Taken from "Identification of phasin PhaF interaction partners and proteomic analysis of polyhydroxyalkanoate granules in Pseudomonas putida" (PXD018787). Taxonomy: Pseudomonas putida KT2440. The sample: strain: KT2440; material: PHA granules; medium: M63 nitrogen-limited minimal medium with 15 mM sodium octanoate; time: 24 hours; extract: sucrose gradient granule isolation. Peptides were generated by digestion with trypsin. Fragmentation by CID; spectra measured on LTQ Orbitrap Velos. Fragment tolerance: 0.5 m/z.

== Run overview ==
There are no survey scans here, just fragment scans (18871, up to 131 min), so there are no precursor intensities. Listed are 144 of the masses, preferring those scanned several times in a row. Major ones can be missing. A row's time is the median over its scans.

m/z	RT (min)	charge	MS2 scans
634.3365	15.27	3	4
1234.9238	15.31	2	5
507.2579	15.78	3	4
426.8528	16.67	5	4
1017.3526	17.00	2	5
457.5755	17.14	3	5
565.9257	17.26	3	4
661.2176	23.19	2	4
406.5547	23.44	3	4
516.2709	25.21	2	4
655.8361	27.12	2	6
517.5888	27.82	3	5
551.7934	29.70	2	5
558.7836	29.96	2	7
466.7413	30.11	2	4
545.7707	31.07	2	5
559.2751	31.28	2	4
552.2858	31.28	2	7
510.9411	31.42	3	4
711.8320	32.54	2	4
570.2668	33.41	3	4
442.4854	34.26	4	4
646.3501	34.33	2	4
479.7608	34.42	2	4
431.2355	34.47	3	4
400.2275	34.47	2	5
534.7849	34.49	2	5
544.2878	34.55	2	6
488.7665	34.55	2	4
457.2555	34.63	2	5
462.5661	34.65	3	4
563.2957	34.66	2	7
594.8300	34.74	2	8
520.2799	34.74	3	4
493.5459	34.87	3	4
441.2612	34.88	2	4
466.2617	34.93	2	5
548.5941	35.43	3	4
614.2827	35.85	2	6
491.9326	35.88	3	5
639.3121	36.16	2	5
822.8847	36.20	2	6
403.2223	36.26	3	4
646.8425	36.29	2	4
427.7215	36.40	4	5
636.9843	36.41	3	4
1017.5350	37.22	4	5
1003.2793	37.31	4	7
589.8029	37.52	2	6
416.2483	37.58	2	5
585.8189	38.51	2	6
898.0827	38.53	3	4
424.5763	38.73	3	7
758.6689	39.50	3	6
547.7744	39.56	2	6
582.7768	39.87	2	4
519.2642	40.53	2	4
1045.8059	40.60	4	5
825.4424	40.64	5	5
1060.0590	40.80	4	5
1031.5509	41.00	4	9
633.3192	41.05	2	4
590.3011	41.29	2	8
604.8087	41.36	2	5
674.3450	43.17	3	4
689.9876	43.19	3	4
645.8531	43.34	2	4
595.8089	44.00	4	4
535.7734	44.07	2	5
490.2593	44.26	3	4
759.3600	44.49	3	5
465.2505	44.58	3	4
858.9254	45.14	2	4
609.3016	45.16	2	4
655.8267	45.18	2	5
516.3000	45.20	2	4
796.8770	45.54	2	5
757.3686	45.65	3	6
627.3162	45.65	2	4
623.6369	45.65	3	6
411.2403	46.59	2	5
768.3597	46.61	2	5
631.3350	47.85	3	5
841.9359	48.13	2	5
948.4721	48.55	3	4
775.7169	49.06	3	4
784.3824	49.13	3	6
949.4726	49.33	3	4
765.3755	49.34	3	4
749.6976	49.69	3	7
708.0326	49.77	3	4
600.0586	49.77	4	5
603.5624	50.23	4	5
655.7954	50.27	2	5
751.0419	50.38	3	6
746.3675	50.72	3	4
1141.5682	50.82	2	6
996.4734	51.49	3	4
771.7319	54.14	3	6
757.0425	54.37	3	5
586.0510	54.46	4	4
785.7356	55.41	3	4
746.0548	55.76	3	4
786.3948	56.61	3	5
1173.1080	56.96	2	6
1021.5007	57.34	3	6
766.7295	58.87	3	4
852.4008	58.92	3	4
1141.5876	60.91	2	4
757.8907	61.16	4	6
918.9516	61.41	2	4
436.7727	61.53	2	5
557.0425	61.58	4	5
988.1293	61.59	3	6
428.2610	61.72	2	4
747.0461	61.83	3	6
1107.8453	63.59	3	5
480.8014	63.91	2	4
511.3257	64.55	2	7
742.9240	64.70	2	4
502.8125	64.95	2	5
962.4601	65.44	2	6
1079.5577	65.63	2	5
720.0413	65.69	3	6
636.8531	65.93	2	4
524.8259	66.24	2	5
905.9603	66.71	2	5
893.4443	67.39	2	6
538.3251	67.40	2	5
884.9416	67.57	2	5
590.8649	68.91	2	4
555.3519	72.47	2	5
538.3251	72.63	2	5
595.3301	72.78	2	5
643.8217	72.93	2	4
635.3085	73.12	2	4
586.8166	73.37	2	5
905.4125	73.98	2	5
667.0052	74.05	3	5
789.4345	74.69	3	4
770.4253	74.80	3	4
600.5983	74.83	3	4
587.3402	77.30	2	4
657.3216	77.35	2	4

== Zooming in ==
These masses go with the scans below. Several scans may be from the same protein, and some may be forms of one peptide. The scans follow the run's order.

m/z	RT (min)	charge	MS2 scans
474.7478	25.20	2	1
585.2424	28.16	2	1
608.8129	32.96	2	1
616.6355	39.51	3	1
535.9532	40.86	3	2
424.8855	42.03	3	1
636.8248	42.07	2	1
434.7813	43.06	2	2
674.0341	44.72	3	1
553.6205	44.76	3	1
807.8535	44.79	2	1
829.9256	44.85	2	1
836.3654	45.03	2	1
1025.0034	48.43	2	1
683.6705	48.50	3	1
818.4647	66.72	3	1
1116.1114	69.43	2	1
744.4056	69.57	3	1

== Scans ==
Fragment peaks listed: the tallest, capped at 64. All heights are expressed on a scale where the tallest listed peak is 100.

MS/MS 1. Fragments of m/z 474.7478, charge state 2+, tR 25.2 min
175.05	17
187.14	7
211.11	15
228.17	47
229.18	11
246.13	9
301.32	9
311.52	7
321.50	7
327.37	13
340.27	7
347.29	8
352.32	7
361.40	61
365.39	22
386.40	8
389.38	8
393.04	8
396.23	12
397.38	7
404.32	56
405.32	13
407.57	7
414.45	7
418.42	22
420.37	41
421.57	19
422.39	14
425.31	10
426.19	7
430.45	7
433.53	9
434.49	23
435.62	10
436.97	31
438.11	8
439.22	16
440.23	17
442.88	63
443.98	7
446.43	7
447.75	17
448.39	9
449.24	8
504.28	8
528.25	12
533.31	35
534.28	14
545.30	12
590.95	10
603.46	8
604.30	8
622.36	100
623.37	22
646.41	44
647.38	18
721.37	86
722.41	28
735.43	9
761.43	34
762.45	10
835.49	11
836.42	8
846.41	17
Best candidate: LNVM(ox)AGTAR - 99%
Protein: UDP-N-acetylglucosamine--N-acetylmuramyl-(pentapeptide) pyrophosphoryl-undecaprenol N-acetylglucosamine transferase (murG, Q88N76)
Fragment annotation: {"175.05": "y_1", "211.11": "b_2-NH3", "228.17": "b_2", "246.13": "y_2", "327.37": "b_3", "347.29": "y_3", "361.40": "y_7^2+", "404.32": "y_4", "405.32": "y_4 iso1", "418.42": "y_8^2+", "528.25": "b_5-NH3", "545.30": "b_5", "604.30": "y_6-H2O", "622.36": "y_6", "623.37": "y_6 iso1", "721.37": "y_7", "722.41": "y_7 iso1", "835.49": "y_8"}

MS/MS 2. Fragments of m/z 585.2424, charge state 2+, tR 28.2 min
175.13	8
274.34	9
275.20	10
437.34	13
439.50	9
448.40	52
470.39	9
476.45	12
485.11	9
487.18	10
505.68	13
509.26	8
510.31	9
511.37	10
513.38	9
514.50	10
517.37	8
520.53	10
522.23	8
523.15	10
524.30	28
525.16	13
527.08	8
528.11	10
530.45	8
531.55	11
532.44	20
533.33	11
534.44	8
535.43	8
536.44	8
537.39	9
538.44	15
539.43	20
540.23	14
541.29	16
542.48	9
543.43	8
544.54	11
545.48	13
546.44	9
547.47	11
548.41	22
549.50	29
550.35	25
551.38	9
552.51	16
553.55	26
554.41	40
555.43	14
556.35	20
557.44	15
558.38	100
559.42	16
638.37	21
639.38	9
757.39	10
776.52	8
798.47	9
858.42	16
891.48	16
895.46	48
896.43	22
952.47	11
Best candidate: (cam)-C(cam)GPC(cam)NSYVR - 90%
Fragment annotation: {"175.13": "y_1", "274.34": "y_2", "275.20": "b_2", "437.34": "y_3", "448.40": "y_7^2+", "524.30": "y_4", "525.16": "y_4 iso1", "638.37": "y_5", "639.38": "y_5 iso1", "798.47": "y_6", "895.46": "y_7", "952.47": "y_8"}

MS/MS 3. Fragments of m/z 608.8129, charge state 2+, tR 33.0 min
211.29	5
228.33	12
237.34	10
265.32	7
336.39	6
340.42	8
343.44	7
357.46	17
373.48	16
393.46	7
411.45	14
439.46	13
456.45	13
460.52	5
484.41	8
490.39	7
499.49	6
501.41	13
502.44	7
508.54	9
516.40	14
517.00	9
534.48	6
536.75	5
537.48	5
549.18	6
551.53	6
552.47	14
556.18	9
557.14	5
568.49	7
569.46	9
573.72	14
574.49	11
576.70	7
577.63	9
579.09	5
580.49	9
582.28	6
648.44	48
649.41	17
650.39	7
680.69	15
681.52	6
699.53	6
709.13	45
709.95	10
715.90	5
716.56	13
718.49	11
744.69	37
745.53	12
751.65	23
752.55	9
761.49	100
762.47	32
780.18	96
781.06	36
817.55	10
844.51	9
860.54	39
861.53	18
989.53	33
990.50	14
Best candidate: LNEVLM(ox)QPEK - 99%
Protein: UDP-N-acetylglucosamine--N-acetylmuramyl-(pentapeptide) pyrophosphoryl-undecaprenol N-acetylglucosamine transferase (murG, Q88N76)
Fragment annotation: {"211.29": "b_2-NH3", "228.33": "b_2", "340.42": "b_3-NH3", "357.46": "b_3", "373.48": "y_3", "439.46": "b_4-NH3", "456.45": "b_4", "484.41": "y_4-NH3", "501.41": "y_4", "551.53": "b_5-H2O", "552.47": "b_5-NH3 or y_9^2+", "569.46": "b_5", "648.44": "y_5", "649.41": "y_5 iso1", "699.53": "b_6-NH3", "716.56": "b_6", "761.49": "y_6", "762.47": "y_6 iso1", "844.51": "b_7", "860.54": "y_7", "861.53": "y_7 iso1", "989.53": "y_8", "990.50": "y_8 iso1"}

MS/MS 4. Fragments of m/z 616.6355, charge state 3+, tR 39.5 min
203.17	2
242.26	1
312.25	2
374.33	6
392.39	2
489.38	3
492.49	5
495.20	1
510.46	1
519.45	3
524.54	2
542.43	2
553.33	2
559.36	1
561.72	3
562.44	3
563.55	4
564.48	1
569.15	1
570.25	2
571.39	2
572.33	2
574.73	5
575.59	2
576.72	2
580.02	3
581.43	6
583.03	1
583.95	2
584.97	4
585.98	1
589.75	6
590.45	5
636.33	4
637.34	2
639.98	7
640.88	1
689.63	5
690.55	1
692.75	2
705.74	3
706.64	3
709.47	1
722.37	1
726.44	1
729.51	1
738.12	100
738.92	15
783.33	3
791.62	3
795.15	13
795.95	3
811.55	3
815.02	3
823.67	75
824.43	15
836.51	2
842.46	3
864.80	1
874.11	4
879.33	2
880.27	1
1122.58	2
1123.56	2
Best candidate: TTGNPVRPELFM(ox)DAQR - 99%
Protein: UDP-N-acetylglucosamine--N-acetylmuramyl-(pentapeptide) pyrophosphoryl-undecaprenol N-acetylglucosamine transferase (murG, Q88N76)
Fragment annotation: {"203.17": "b_2", "489.38": "y_4", "636.33": "y_5", "637.34": "y_5 iso1", "639.98": "y_10^2+", "689.63": "y_11^2+", "738.12": "y_12^2+ or b_13^2+", "783.33": "y_6", "795.15": "y_13^2+", "823.67": "y_14^2+ or b_8", "874.11": "y_15^2+"}

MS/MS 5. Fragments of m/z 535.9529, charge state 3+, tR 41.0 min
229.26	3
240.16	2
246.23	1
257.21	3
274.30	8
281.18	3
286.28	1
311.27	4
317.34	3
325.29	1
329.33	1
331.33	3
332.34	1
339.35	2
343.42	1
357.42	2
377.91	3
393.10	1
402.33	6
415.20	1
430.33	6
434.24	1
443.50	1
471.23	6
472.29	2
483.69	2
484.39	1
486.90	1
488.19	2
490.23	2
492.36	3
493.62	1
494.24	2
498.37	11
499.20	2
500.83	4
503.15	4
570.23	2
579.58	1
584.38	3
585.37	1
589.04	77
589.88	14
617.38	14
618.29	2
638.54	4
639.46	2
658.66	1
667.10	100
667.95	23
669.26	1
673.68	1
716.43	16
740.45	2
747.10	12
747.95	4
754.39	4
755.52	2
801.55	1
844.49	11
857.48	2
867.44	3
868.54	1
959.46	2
Best candidate: LC(cam)GVPLVIHEQNAR - 99%
Protein: UDP-N-acetylglucosamine--N-acetylmuramyl-(pentapeptide) pyrophosphoryl-undecaprenol N-acetylglucosamine transferase (murG, Q88N76)
Fragment annotation: {"229.26": "y_2-NH3", "274.30": "b_2", "331.33": "b_3", "377.91": "y_6^2+", "402.33": "a_4", "430.33": "b_4", "471.23": "y_4-NH3", "472.29": "y_4-NH3 iso1", "488.19": "y_4", "498.37": "y_13^3+", "589.04": "y_10^2+", "617.38": "y_5", "618.29": "y_5 iso1", "638.54": "y_11^2+", "667.10": "y_12^2+", "716.43": "b_13^2+", "747.10": "y_13^2+", "754.39": "y_6", "755.52": "y_6 iso1", "867.44": "y_7", "868.54": "y_7 iso1"}

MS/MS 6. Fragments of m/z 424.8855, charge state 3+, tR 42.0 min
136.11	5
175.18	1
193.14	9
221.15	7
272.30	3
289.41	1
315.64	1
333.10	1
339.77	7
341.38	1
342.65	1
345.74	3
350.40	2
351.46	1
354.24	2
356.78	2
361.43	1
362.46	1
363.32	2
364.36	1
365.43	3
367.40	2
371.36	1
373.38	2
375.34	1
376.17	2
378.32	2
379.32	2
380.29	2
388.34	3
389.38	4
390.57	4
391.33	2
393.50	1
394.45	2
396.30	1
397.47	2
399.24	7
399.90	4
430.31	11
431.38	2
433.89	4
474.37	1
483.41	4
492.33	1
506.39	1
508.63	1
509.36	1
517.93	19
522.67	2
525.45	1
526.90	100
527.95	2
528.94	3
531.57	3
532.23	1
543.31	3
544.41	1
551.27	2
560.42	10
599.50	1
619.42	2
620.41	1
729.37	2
Best candidate: GYSVHWLGTPR - 99%
Protein: UDP-N-acetylglucosamine--N-acetylmuramyl-(pentapeptide) pyrophosphoryl-undecaprenol N-acetylglucosamine transferase (murG, Q88N76)
Fragment annotation: {"136.11": "imm Y", "193.14": "a_2", "221.15": "b_2", "365.43": "y_6^2+", "430.31": "y_4", "431.38": "y_4 iso1", "433.89": "y_7^2+", "483.41": "y_8^2+", "517.93": "y_9-H2O^2+", "526.90": "y_9^2+", "543.31": "y_5"}

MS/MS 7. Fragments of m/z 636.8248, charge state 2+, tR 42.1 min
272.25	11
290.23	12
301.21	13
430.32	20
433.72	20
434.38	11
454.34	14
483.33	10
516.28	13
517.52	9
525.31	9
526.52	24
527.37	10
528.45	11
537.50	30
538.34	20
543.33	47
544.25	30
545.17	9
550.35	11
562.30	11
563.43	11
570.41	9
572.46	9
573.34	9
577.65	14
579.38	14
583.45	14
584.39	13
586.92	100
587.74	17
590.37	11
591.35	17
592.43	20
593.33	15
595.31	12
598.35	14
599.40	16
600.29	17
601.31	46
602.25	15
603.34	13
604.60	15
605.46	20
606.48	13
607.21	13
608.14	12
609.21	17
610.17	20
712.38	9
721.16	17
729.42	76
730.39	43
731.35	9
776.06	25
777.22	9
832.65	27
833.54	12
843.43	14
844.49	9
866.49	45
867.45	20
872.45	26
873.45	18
Same neutral mass as scan 6, at another charge and at about the same time. The peaks in common include that scan's y_4, y_5 and y_8^2+.
Best candidate: GYSVHWLGTPR - 99%
Protein: UDP-N-acetylglucosamine--N-acetylmuramyl-(pentapeptide) pyrophosphoryl-undecaprenol N-acetylglucosamine transferase (murG, Q88N76)
Fragment annotation: {"272.25": "y_2 or y_5^2+", "430.32": "y_4", "483.33": "y_8^2+", "525.31": "y_5-H2O", "543.33": "y_5", "712.38": "b_6-H2O or y_6-NH3", "729.42": "y_6", "843.43": "b_7", "844.49": "b_7 iso1", "866.49": "y_7", "867.45": "y_7 iso1"}

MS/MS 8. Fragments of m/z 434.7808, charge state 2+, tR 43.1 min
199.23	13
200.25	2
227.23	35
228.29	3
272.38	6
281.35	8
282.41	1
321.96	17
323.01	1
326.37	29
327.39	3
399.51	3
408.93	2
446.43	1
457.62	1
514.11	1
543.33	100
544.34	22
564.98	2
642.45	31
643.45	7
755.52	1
Best candidate: LLVPLSAR - 98%
Protein: UDP-N-acetylglucosamine--N-acetylmuramyl-(pentapeptide) pyrophosphoryl-undecaprenol N-acetylglucosamine transferase (murG, Q88N76)
Fragment annotation: {"199.23": "a_2", "227.23": "b_2", "272.38": "y_5^2+", "321.96": "y_6^2+", "326.37": "b_3", "543.33": "y_5", "544.34": "y_5 iso1", "642.45": "y_6", "643.45": "y_6 iso1"}

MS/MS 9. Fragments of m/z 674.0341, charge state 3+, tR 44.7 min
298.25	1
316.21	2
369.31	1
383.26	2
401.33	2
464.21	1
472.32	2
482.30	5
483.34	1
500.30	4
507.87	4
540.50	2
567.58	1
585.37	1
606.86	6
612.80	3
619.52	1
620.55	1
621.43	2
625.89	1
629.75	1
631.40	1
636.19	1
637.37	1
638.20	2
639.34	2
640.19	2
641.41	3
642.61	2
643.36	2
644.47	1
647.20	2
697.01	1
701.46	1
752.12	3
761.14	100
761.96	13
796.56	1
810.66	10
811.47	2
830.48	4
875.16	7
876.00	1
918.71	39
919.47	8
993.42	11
Best candidate: ALSEVPAALRPEVFHQAGK - 90%
Protein: UDP-N-acetylglucosamine--N-acetylmuramyl-(pentapeptide) pyrophosphoryl-undecaprenol N-acetylglucosamine transferase (murG, Q88N76)
Fragment annotation: {"383.26": "b_4-H2O", "482.30": "b_5-H2O", "483.34": "b_5-H2O iso1", "500.30": "b_5", "507.87": "y_14^3+", "612.80": "y_17^3+", "641.41": "y_11^2+", "752.12": "y_14-H2O^2+", "761.14": "y_14^2+", "810.66": "y_15^2+", "875.16": "y_16^2+", "918.71": "y_17^2+"}

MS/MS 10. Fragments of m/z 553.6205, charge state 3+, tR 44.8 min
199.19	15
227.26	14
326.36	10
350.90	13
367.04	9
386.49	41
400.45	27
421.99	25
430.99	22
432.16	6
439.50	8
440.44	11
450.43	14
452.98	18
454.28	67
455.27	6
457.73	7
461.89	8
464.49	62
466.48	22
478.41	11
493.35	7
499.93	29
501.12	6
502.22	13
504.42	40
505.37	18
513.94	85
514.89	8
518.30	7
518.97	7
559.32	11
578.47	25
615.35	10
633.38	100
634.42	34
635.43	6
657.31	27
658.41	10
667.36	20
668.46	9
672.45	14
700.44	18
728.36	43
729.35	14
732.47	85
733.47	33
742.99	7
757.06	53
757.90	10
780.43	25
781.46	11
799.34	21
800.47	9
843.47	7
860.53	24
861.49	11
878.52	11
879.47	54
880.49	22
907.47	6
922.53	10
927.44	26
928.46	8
Best candidate: YHEAGVAAQVEPFIK - 99%
Protein: UDP-N-acetylglucosamine--N-acetylmuramyl-(pentapeptide) pyrophosphoryl-undecaprenol N-acetylglucosamine transferase (murG, Q88N76)
Fragment annotation: {"400.45": "b_8^2+", "430.99": "y_7^2+", "464.49": "b_9^2+", "466.48": "y_8^2+", "504.42": "y_4", "505.37": "y_4 iso1", "513.94": "b_10^2+", "578.47": "b_11^2+", "615.35": "y_12^2+ or y_5-H2O", "633.38": "y_5", "634.42": "y_5 iso1", "657.31": "b_6", "658.41": "b_6 iso1", "700.44": "b_13^2+", "728.36": "b_7", "729.35": "b_7 iso1", "732.47": "y_6", "733.47": "y_6 iso1", "757.06": "b_14^2+", "799.34": "b_8", "800.47": "b_8 iso1", "843.47": "y_7-NH3", "860.53": "y_7", "861.49": "y_7 iso1", "927.44": "b_9", "928.46": "b_9 iso1"}

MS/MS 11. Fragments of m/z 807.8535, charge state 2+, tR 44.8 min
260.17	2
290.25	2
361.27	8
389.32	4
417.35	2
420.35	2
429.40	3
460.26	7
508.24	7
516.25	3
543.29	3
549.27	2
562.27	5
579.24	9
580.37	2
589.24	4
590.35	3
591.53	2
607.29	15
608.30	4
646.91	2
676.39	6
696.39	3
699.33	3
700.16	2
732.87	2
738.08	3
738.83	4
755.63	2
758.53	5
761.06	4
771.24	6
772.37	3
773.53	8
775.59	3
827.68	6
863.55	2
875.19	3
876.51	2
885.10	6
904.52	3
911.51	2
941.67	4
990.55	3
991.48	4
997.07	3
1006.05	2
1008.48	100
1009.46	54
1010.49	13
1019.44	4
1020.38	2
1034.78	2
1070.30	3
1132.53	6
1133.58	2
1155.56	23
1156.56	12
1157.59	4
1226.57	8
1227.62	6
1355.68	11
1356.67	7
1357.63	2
Best candidate: VC(cam)EAFPNTFEASDK - 99%
Protein: UDP-N-acetylglucosamine--N-acetylmuramyl-(pentapeptide) pyrophosphoryl-undecaprenol N-acetylglucosamine transferase (murG, Q88N76)
Fragment annotation: {"260.17": "b_2", "361.27": "a_3", "389.32": "b_3", "420.35": "y_4", "460.26": "b_4", "549.27": "y_5", "579.24": "a_5", "589.24": "b_5-H2O", "607.29": "b_5", "608.30": "b_5 iso1", "676.39": "a_6", "696.39": "y_6", "758.53": "y_13^2+", "911.51": "y_8", "990.55": "y_9-H2O", "991.48": "y_9-NH3", "1008.48": "y_9", "1009.46": "y_9 iso1", "1155.56": "y_10", "1156.56": "y_10 iso1", "1226.57": "y_11", "1227.62": "y_11 iso1", "1355.68": "y_12", "1356.67": "y_12 iso1"}

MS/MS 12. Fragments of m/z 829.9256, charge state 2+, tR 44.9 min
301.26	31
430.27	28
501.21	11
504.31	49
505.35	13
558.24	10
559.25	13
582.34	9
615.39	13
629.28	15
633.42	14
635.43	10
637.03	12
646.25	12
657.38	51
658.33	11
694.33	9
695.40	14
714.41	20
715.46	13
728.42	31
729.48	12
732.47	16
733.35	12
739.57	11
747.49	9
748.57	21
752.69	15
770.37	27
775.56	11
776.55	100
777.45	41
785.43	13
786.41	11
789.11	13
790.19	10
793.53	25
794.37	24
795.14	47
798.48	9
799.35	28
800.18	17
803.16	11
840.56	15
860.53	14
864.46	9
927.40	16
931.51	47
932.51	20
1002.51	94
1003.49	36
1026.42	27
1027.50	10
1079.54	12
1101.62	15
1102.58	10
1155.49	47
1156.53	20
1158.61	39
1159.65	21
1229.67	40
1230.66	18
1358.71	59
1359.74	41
The same neutral mass as scan 10, at another charge and at about the same time. The peaks in common include scan 10's b_6, b_7, b_8, b_9, y_4, y_5, y_6 and y_7.
Best candidate: YHEAGVAAQVEPFIK - 99%
Protein: UDP-N-acetylglucosamine--N-acetylmuramyl-(pentapeptide) pyrophosphoryl-undecaprenol N-acetylglucosamine transferase (murG, Q88N76)
Fragment annotation: {"301.26": "b_2", "430.27": "b_3", "501.21": "b_4", "504.31": "y_4", "505.35": "y_4 iso1", "558.24": "b_5", "615.39": "y_12^2+ or y_5-H2O", "629.28": "a_6", "633.42": "y_5", "657.38": "b_6", "658.33": "b_6 iso1", "714.41": "y_6-H2O", "728.42": "b_7", "729.48": "b_7 iso1", "732.47": "y_6", "748.57": "y_14^2+", "799.35": "b_8", "800.18": "b_8 iso1", "860.53": "y_7", "927.40": "b_9", "931.51": "y_8", "932.51": "y_8 iso1", "1002.51": "y_9", "1003.49": "y_9 iso1", "1026.42": "b_10", "1027.50": "b_10 iso1", "1101.62": "y_10", "1102.58": "y_10 iso1", "1155.49": "b_11", "1156.53": "b_11 iso1", "1158.61": "y_11", "1159.65": "y_11 iso1", "1229.67": "y_12", "1230.66": "y_12 iso1", "1358.71": "y_13", "1359.74": "y_13 iso1"}

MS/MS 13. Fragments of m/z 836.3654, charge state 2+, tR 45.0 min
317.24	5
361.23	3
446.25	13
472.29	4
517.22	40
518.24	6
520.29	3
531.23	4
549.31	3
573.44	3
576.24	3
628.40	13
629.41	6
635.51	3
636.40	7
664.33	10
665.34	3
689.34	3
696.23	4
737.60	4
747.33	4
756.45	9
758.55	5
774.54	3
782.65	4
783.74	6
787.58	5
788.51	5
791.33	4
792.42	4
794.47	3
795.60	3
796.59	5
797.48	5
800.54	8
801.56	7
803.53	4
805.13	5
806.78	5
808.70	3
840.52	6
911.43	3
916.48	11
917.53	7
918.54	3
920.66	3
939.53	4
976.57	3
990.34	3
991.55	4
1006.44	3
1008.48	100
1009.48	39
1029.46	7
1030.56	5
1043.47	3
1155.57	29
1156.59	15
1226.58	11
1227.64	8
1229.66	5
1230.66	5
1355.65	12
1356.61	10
Against scan 11, the neutral mass is about 57.02 Da heavier. The peaks in common include that scan's y_5, y_6, y_8, y_9, y_10, y_11 and y_12. Moved by the same mass: that scan's b_2 to 317.24, b_3 to 446.25, b_4 to 517.22, b_5 to 664.33.
Best candidate: (cam)-VC(cam)EAFPNTFEASDK - 90%
Protein: UDP-N-acetylglucosamine--N-acetylmuramyl-(pentapeptide) pyrophosphoryl-undecaprenol N-acetylglucosamine transferase (murG, Q88N76)
Fragment annotation: {"317.24": "b_2", "446.25": "b_3", "517.22": "b_4", "518.24": "b_4 iso1", "531.23": "y_5-H2O", "549.31": "y_5", "636.40": "a_5", "664.33": "b_5", "665.34": "b_5 iso1", "696.23": "y_6", "911.43": "y_8", "976.57": "b_8", "991.55": "y_9-NH3", "1008.48": "y_9", "1009.48": "y_9 iso1", "1155.57": "y_10", "1156.59": "y_10 iso1", "1226.58": "y_11", "1227.64": "y_11 iso1", "1355.65": "y_12", "1356.61": "y_12 iso1"}

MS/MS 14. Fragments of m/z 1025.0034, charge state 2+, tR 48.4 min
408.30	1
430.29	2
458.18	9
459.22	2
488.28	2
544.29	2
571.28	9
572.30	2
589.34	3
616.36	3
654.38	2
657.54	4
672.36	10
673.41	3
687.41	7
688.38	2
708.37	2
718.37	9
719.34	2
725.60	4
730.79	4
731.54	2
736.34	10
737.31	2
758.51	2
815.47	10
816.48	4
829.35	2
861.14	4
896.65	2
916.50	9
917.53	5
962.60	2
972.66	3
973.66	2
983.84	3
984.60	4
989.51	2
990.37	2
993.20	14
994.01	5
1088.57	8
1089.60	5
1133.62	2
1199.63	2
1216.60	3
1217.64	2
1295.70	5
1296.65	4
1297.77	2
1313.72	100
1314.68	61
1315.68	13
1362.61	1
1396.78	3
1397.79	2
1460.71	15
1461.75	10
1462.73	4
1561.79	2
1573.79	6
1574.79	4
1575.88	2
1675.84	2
Best candidate: EGAAFLM(ox)PQATTGAAQLAER - 99%
Protein: UDP-N-acetylglucosamine--N-acetylmuramyl-(pentapeptide) pyrophosphoryl-undecaprenol N-acetylglucosamine transferase (murG, Q88N76)
Fragment annotation: {"458.18": "b_5-H2O", "488.28": "y_4", "571.28": "b_6-H2O", "589.34": "b_6", "616.36": "y_5", "657.54": "y_13^2+", "687.41": "y_6", "688.38": "y_6 iso1", "708.37": "a_7", "718.37": "b_7-H2O", "730.79": "y_14^2+", "736.34": "b_7", "737.31": "b_7 iso1", "758.51": "y_7", "815.47": "y_8", "816.48": "y_8 iso1", "861.14": "y_16^2+", "896.65": "y_17^2+", "916.50": "y_9", "917.53": "y_9 iso1", "1088.57": "y_11", "1089.60": "y_11 iso1", "1133.62": "b_11", "1199.63": "y_12-NH3", "1295.70": "y_13-H2O", "1313.72": "y_13", "1314.68": "y_13 iso1", "1362.61": "b_14", "1460.71": "y_14", "1461.75": "y_14 iso1", "1561.79": "b_16", "1573.79": "y_15", "1574.79": "y_15 iso1"}

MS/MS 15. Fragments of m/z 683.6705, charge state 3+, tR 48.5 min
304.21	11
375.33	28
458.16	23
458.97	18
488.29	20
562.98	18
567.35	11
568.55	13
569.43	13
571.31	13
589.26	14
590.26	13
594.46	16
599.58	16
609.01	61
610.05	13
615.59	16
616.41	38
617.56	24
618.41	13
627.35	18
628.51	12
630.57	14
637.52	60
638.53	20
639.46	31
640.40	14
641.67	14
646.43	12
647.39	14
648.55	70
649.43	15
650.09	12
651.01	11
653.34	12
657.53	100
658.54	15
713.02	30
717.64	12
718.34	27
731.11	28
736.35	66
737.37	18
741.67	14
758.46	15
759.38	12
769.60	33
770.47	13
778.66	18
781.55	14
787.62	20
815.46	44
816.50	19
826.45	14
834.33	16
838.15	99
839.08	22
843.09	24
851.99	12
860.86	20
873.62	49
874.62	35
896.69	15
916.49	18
The same neutral mass as scan 14, in a different charge state and at about the same time. The peaks in common include scan 14's y_5, y_7, y_8, y_9, y_13^2+, y_14^2+, y_16^2+ and y_17^2+.
Best candidate: EGAAFLM(ox)PQATTGAAQLAER - 99%
Protein: UDP-N-acetylglucosamine--N-acetylmuramyl-(pentapeptide) pyrophosphoryl-undecaprenol N-acetylglucosamine transferase (murG, Q88N76)
Fragment annotation: {"304.21": "y_2", "375.33": "y_3", "488.29": "y_4", "567.35": "b_11^2+", "571.31": "b_6-H2O", "589.26": "b_6", "609.01": "y_12^2+", "616.41": "y_5", "637.52": "b_13-H2O^2+", "646.43": "b_13^2+", "657.53": "y_13^2+", "717.64": "b_15^2+", "718.34": "b_7-H2O", "731.11": "y_14^2+", "736.35": "b_7", "737.37": "b_7 iso1", "758.46": "y_7", "781.55": "b_16^2+", "787.62": "y_15^2+", "815.46": "y_8", "816.50": "y_8 iso1", "838.15": "b_17^2+", "860.86": "y_16^2+", "873.62": "b_18^2+", "896.69": "y_17^2+", "916.49": "y_9"}

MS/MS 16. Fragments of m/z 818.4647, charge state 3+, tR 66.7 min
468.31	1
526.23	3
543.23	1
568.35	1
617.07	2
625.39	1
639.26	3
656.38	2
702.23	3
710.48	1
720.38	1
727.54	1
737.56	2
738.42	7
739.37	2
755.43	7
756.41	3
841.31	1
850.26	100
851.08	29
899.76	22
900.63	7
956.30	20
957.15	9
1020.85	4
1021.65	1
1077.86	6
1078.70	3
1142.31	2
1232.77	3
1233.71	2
Best candidate: GIENELVPQAGLPLHLIQVSGLR - 99%
Protein: UDP-N-acetylglucosamine--N-acetylmuramyl-(pentapeptide) pyrophosphoryl-undecaprenol N-acetylglucosamine transferase (murG, Q88N76)
Fragment annotation: {"617.07": "y_11^2+", "639.26": "b_6-NH3", "656.38": "b_6", "702.23": "y_13^2+", "738.42": "b_7-NH3", "739.37": "b_7-NH3 iso1", "850.26": "y_16^2+", "899.76": "y_17^2+", "956.30": "y_18^2+", "1020.85": "y_19^2+", "1077.86": "y_20^2+", "1232.77": "y_11", "1233.71": "y_11 iso1"}

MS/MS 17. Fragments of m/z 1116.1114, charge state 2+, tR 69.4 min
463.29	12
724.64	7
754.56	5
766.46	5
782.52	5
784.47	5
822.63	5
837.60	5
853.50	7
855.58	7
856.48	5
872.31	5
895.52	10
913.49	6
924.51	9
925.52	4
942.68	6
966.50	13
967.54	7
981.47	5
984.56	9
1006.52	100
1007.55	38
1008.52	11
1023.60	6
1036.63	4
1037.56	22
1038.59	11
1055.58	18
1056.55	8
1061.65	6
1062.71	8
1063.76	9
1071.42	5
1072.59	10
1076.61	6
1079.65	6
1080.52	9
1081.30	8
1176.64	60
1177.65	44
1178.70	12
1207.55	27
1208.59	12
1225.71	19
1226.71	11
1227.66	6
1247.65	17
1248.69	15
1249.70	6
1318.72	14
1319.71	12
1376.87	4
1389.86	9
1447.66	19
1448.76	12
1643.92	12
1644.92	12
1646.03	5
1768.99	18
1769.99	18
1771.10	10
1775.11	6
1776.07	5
Best candidate: AGALTVSELAAAGLPSM(ox)LVPLPH - 90%
Protein: UDP-N-acetylglucosamine--N-acetylmuramyl-(pentapeptide) pyrophosphoryl-undecaprenol N-acetylglucosamine transferase (murG, Q88N76)
Fragment annotation: {"463.29": "y_4", "822.63": "y_7", "895.52": "b_10-H2O", "913.49": "b_10", "966.50": "b_11-H2O", "984.56": "b_11", "1006.52": "y_9", "1007.55": "y_9 iso1", "1037.56": "b_12-H2O", "1038.59": "b_12-H2O iso1", "1055.58": "b_12", "1056.55": "b_12 iso1", "1080.52": "y_22^2+", "1176.64": "y_11", "1177.65": "y_11 iso1", "1225.71": "b_14", "1226.71": "b_14 iso1", "1247.65": "y_12", "1248.69": "y_12 iso1", "1318.72": "y_13", "1319.71": "y_13 iso1", "1389.86": "y_14", "1768.99": "b_19", "1769.99": "b_19 iso1"}

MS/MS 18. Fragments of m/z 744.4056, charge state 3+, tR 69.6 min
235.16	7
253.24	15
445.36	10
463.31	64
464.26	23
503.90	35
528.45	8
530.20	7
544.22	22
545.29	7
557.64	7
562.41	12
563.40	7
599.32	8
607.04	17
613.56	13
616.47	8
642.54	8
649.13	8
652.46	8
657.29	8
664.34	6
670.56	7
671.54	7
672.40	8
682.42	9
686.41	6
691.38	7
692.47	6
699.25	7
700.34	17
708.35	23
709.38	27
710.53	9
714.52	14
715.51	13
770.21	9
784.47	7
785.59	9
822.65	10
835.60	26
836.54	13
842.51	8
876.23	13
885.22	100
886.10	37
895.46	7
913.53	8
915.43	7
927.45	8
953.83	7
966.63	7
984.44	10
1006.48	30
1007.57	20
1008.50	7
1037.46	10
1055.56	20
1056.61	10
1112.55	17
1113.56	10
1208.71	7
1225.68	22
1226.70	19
The same neutral mass as scan 17, at another charge and at about the same time. Recurring here: that scan's b_10, b_11, b_12, b_14, y_4 and y_9.
Best candidate: AGALTVSELAAAGLPSM(ox)LVPLPH - 90%
Protein: UDP-N-acetylglucosamine--N-acetylmuramyl-(pentapeptide) pyrophosphoryl-undecaprenol N-acetylglucosamine transferase (murG, Q88N76)
Fragment annotation: {"235.16": "y_2-H2O", "253.24": "y_2", "445.36": "y_4-H2O", "463.31": "y_4", "464.26": "y_4 iso1", "503.90": "y_9^2+", "528.45": "b_12^2+", "562.41": "y_5", "613.56": "b_14^2+", "686.41": "y_14-H2O^2+", "835.60": "b_18^2+", "842.51": "b_9", "885.22": "b_19^2+", "895.46": "b_10-H2O", "913.53": "b_10", "984.44": "b_11", "1006.48": "y_9", "1007.57": "y_9 iso1", "1055.56": "b_12", "1056.61": "b_12 iso1", "1112.55": "b_13", "1113.56": "b_13 iso1", "1225.68": "b_14", "1226.70": "b_14 iso1"}

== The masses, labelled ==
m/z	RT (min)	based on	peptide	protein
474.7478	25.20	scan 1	LNVM(ox)AGTAR	murG
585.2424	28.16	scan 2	(cam)-C(cam)GPC(cam)NSYVR	-
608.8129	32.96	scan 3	LNEVLM(ox)QPEK	murG
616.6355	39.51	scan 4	TTGNPVRPELFM(ox)DAQR	murG
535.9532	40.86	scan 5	LC(cam)GVPLVIHEQNAR	murG
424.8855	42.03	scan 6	GYSVHWLGTPR	murG
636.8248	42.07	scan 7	GYSVHWLGTPR	murG
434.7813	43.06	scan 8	LLVPLSAR	murG
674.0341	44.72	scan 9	ALSEVPAALRPEVFHQAGK	murG
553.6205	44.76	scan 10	YHEAGVAAQVEPFIK	murG
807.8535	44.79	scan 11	VC(cam)EAFPNTFEASDK	murG
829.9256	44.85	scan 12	YHEAGVAAQVEPFIK	murG
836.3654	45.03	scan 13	(cam)-VC(cam)EAFPNTFEASDK	murG
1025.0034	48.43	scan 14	EGAAFLM(ox)PQATTGAAQLAER	murG
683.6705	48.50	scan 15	EGAAFLM(ox)PQATTGAAQLAER	murG
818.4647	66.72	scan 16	GIENELVPQAGLPLHLIQVSGLR	murG
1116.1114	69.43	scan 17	AGALTVSELAAAGLPSM(ox)LVPLPH	murG
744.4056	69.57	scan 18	AGALTVSELAAAGLPSM(ox)LVPLPH	murG

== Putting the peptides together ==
- Scans 1, 3, 4, 5, 6, 7, 8, 9, 10, 11, 12, 13, 14, 15, 16, 17 and 18: 12 peptides of UDP-N-acetylglucosamine--N-acetylmuramyl-(pentapeptide) pyrophosphoryl-undecaprenol N-acetylglucosamine transferase (murG, Q88N76). These scans cover residues 33-66, 116-129, 136-157, 160-175, 204-222, 232-246, 262-284 and 300-338 of its 359 residues.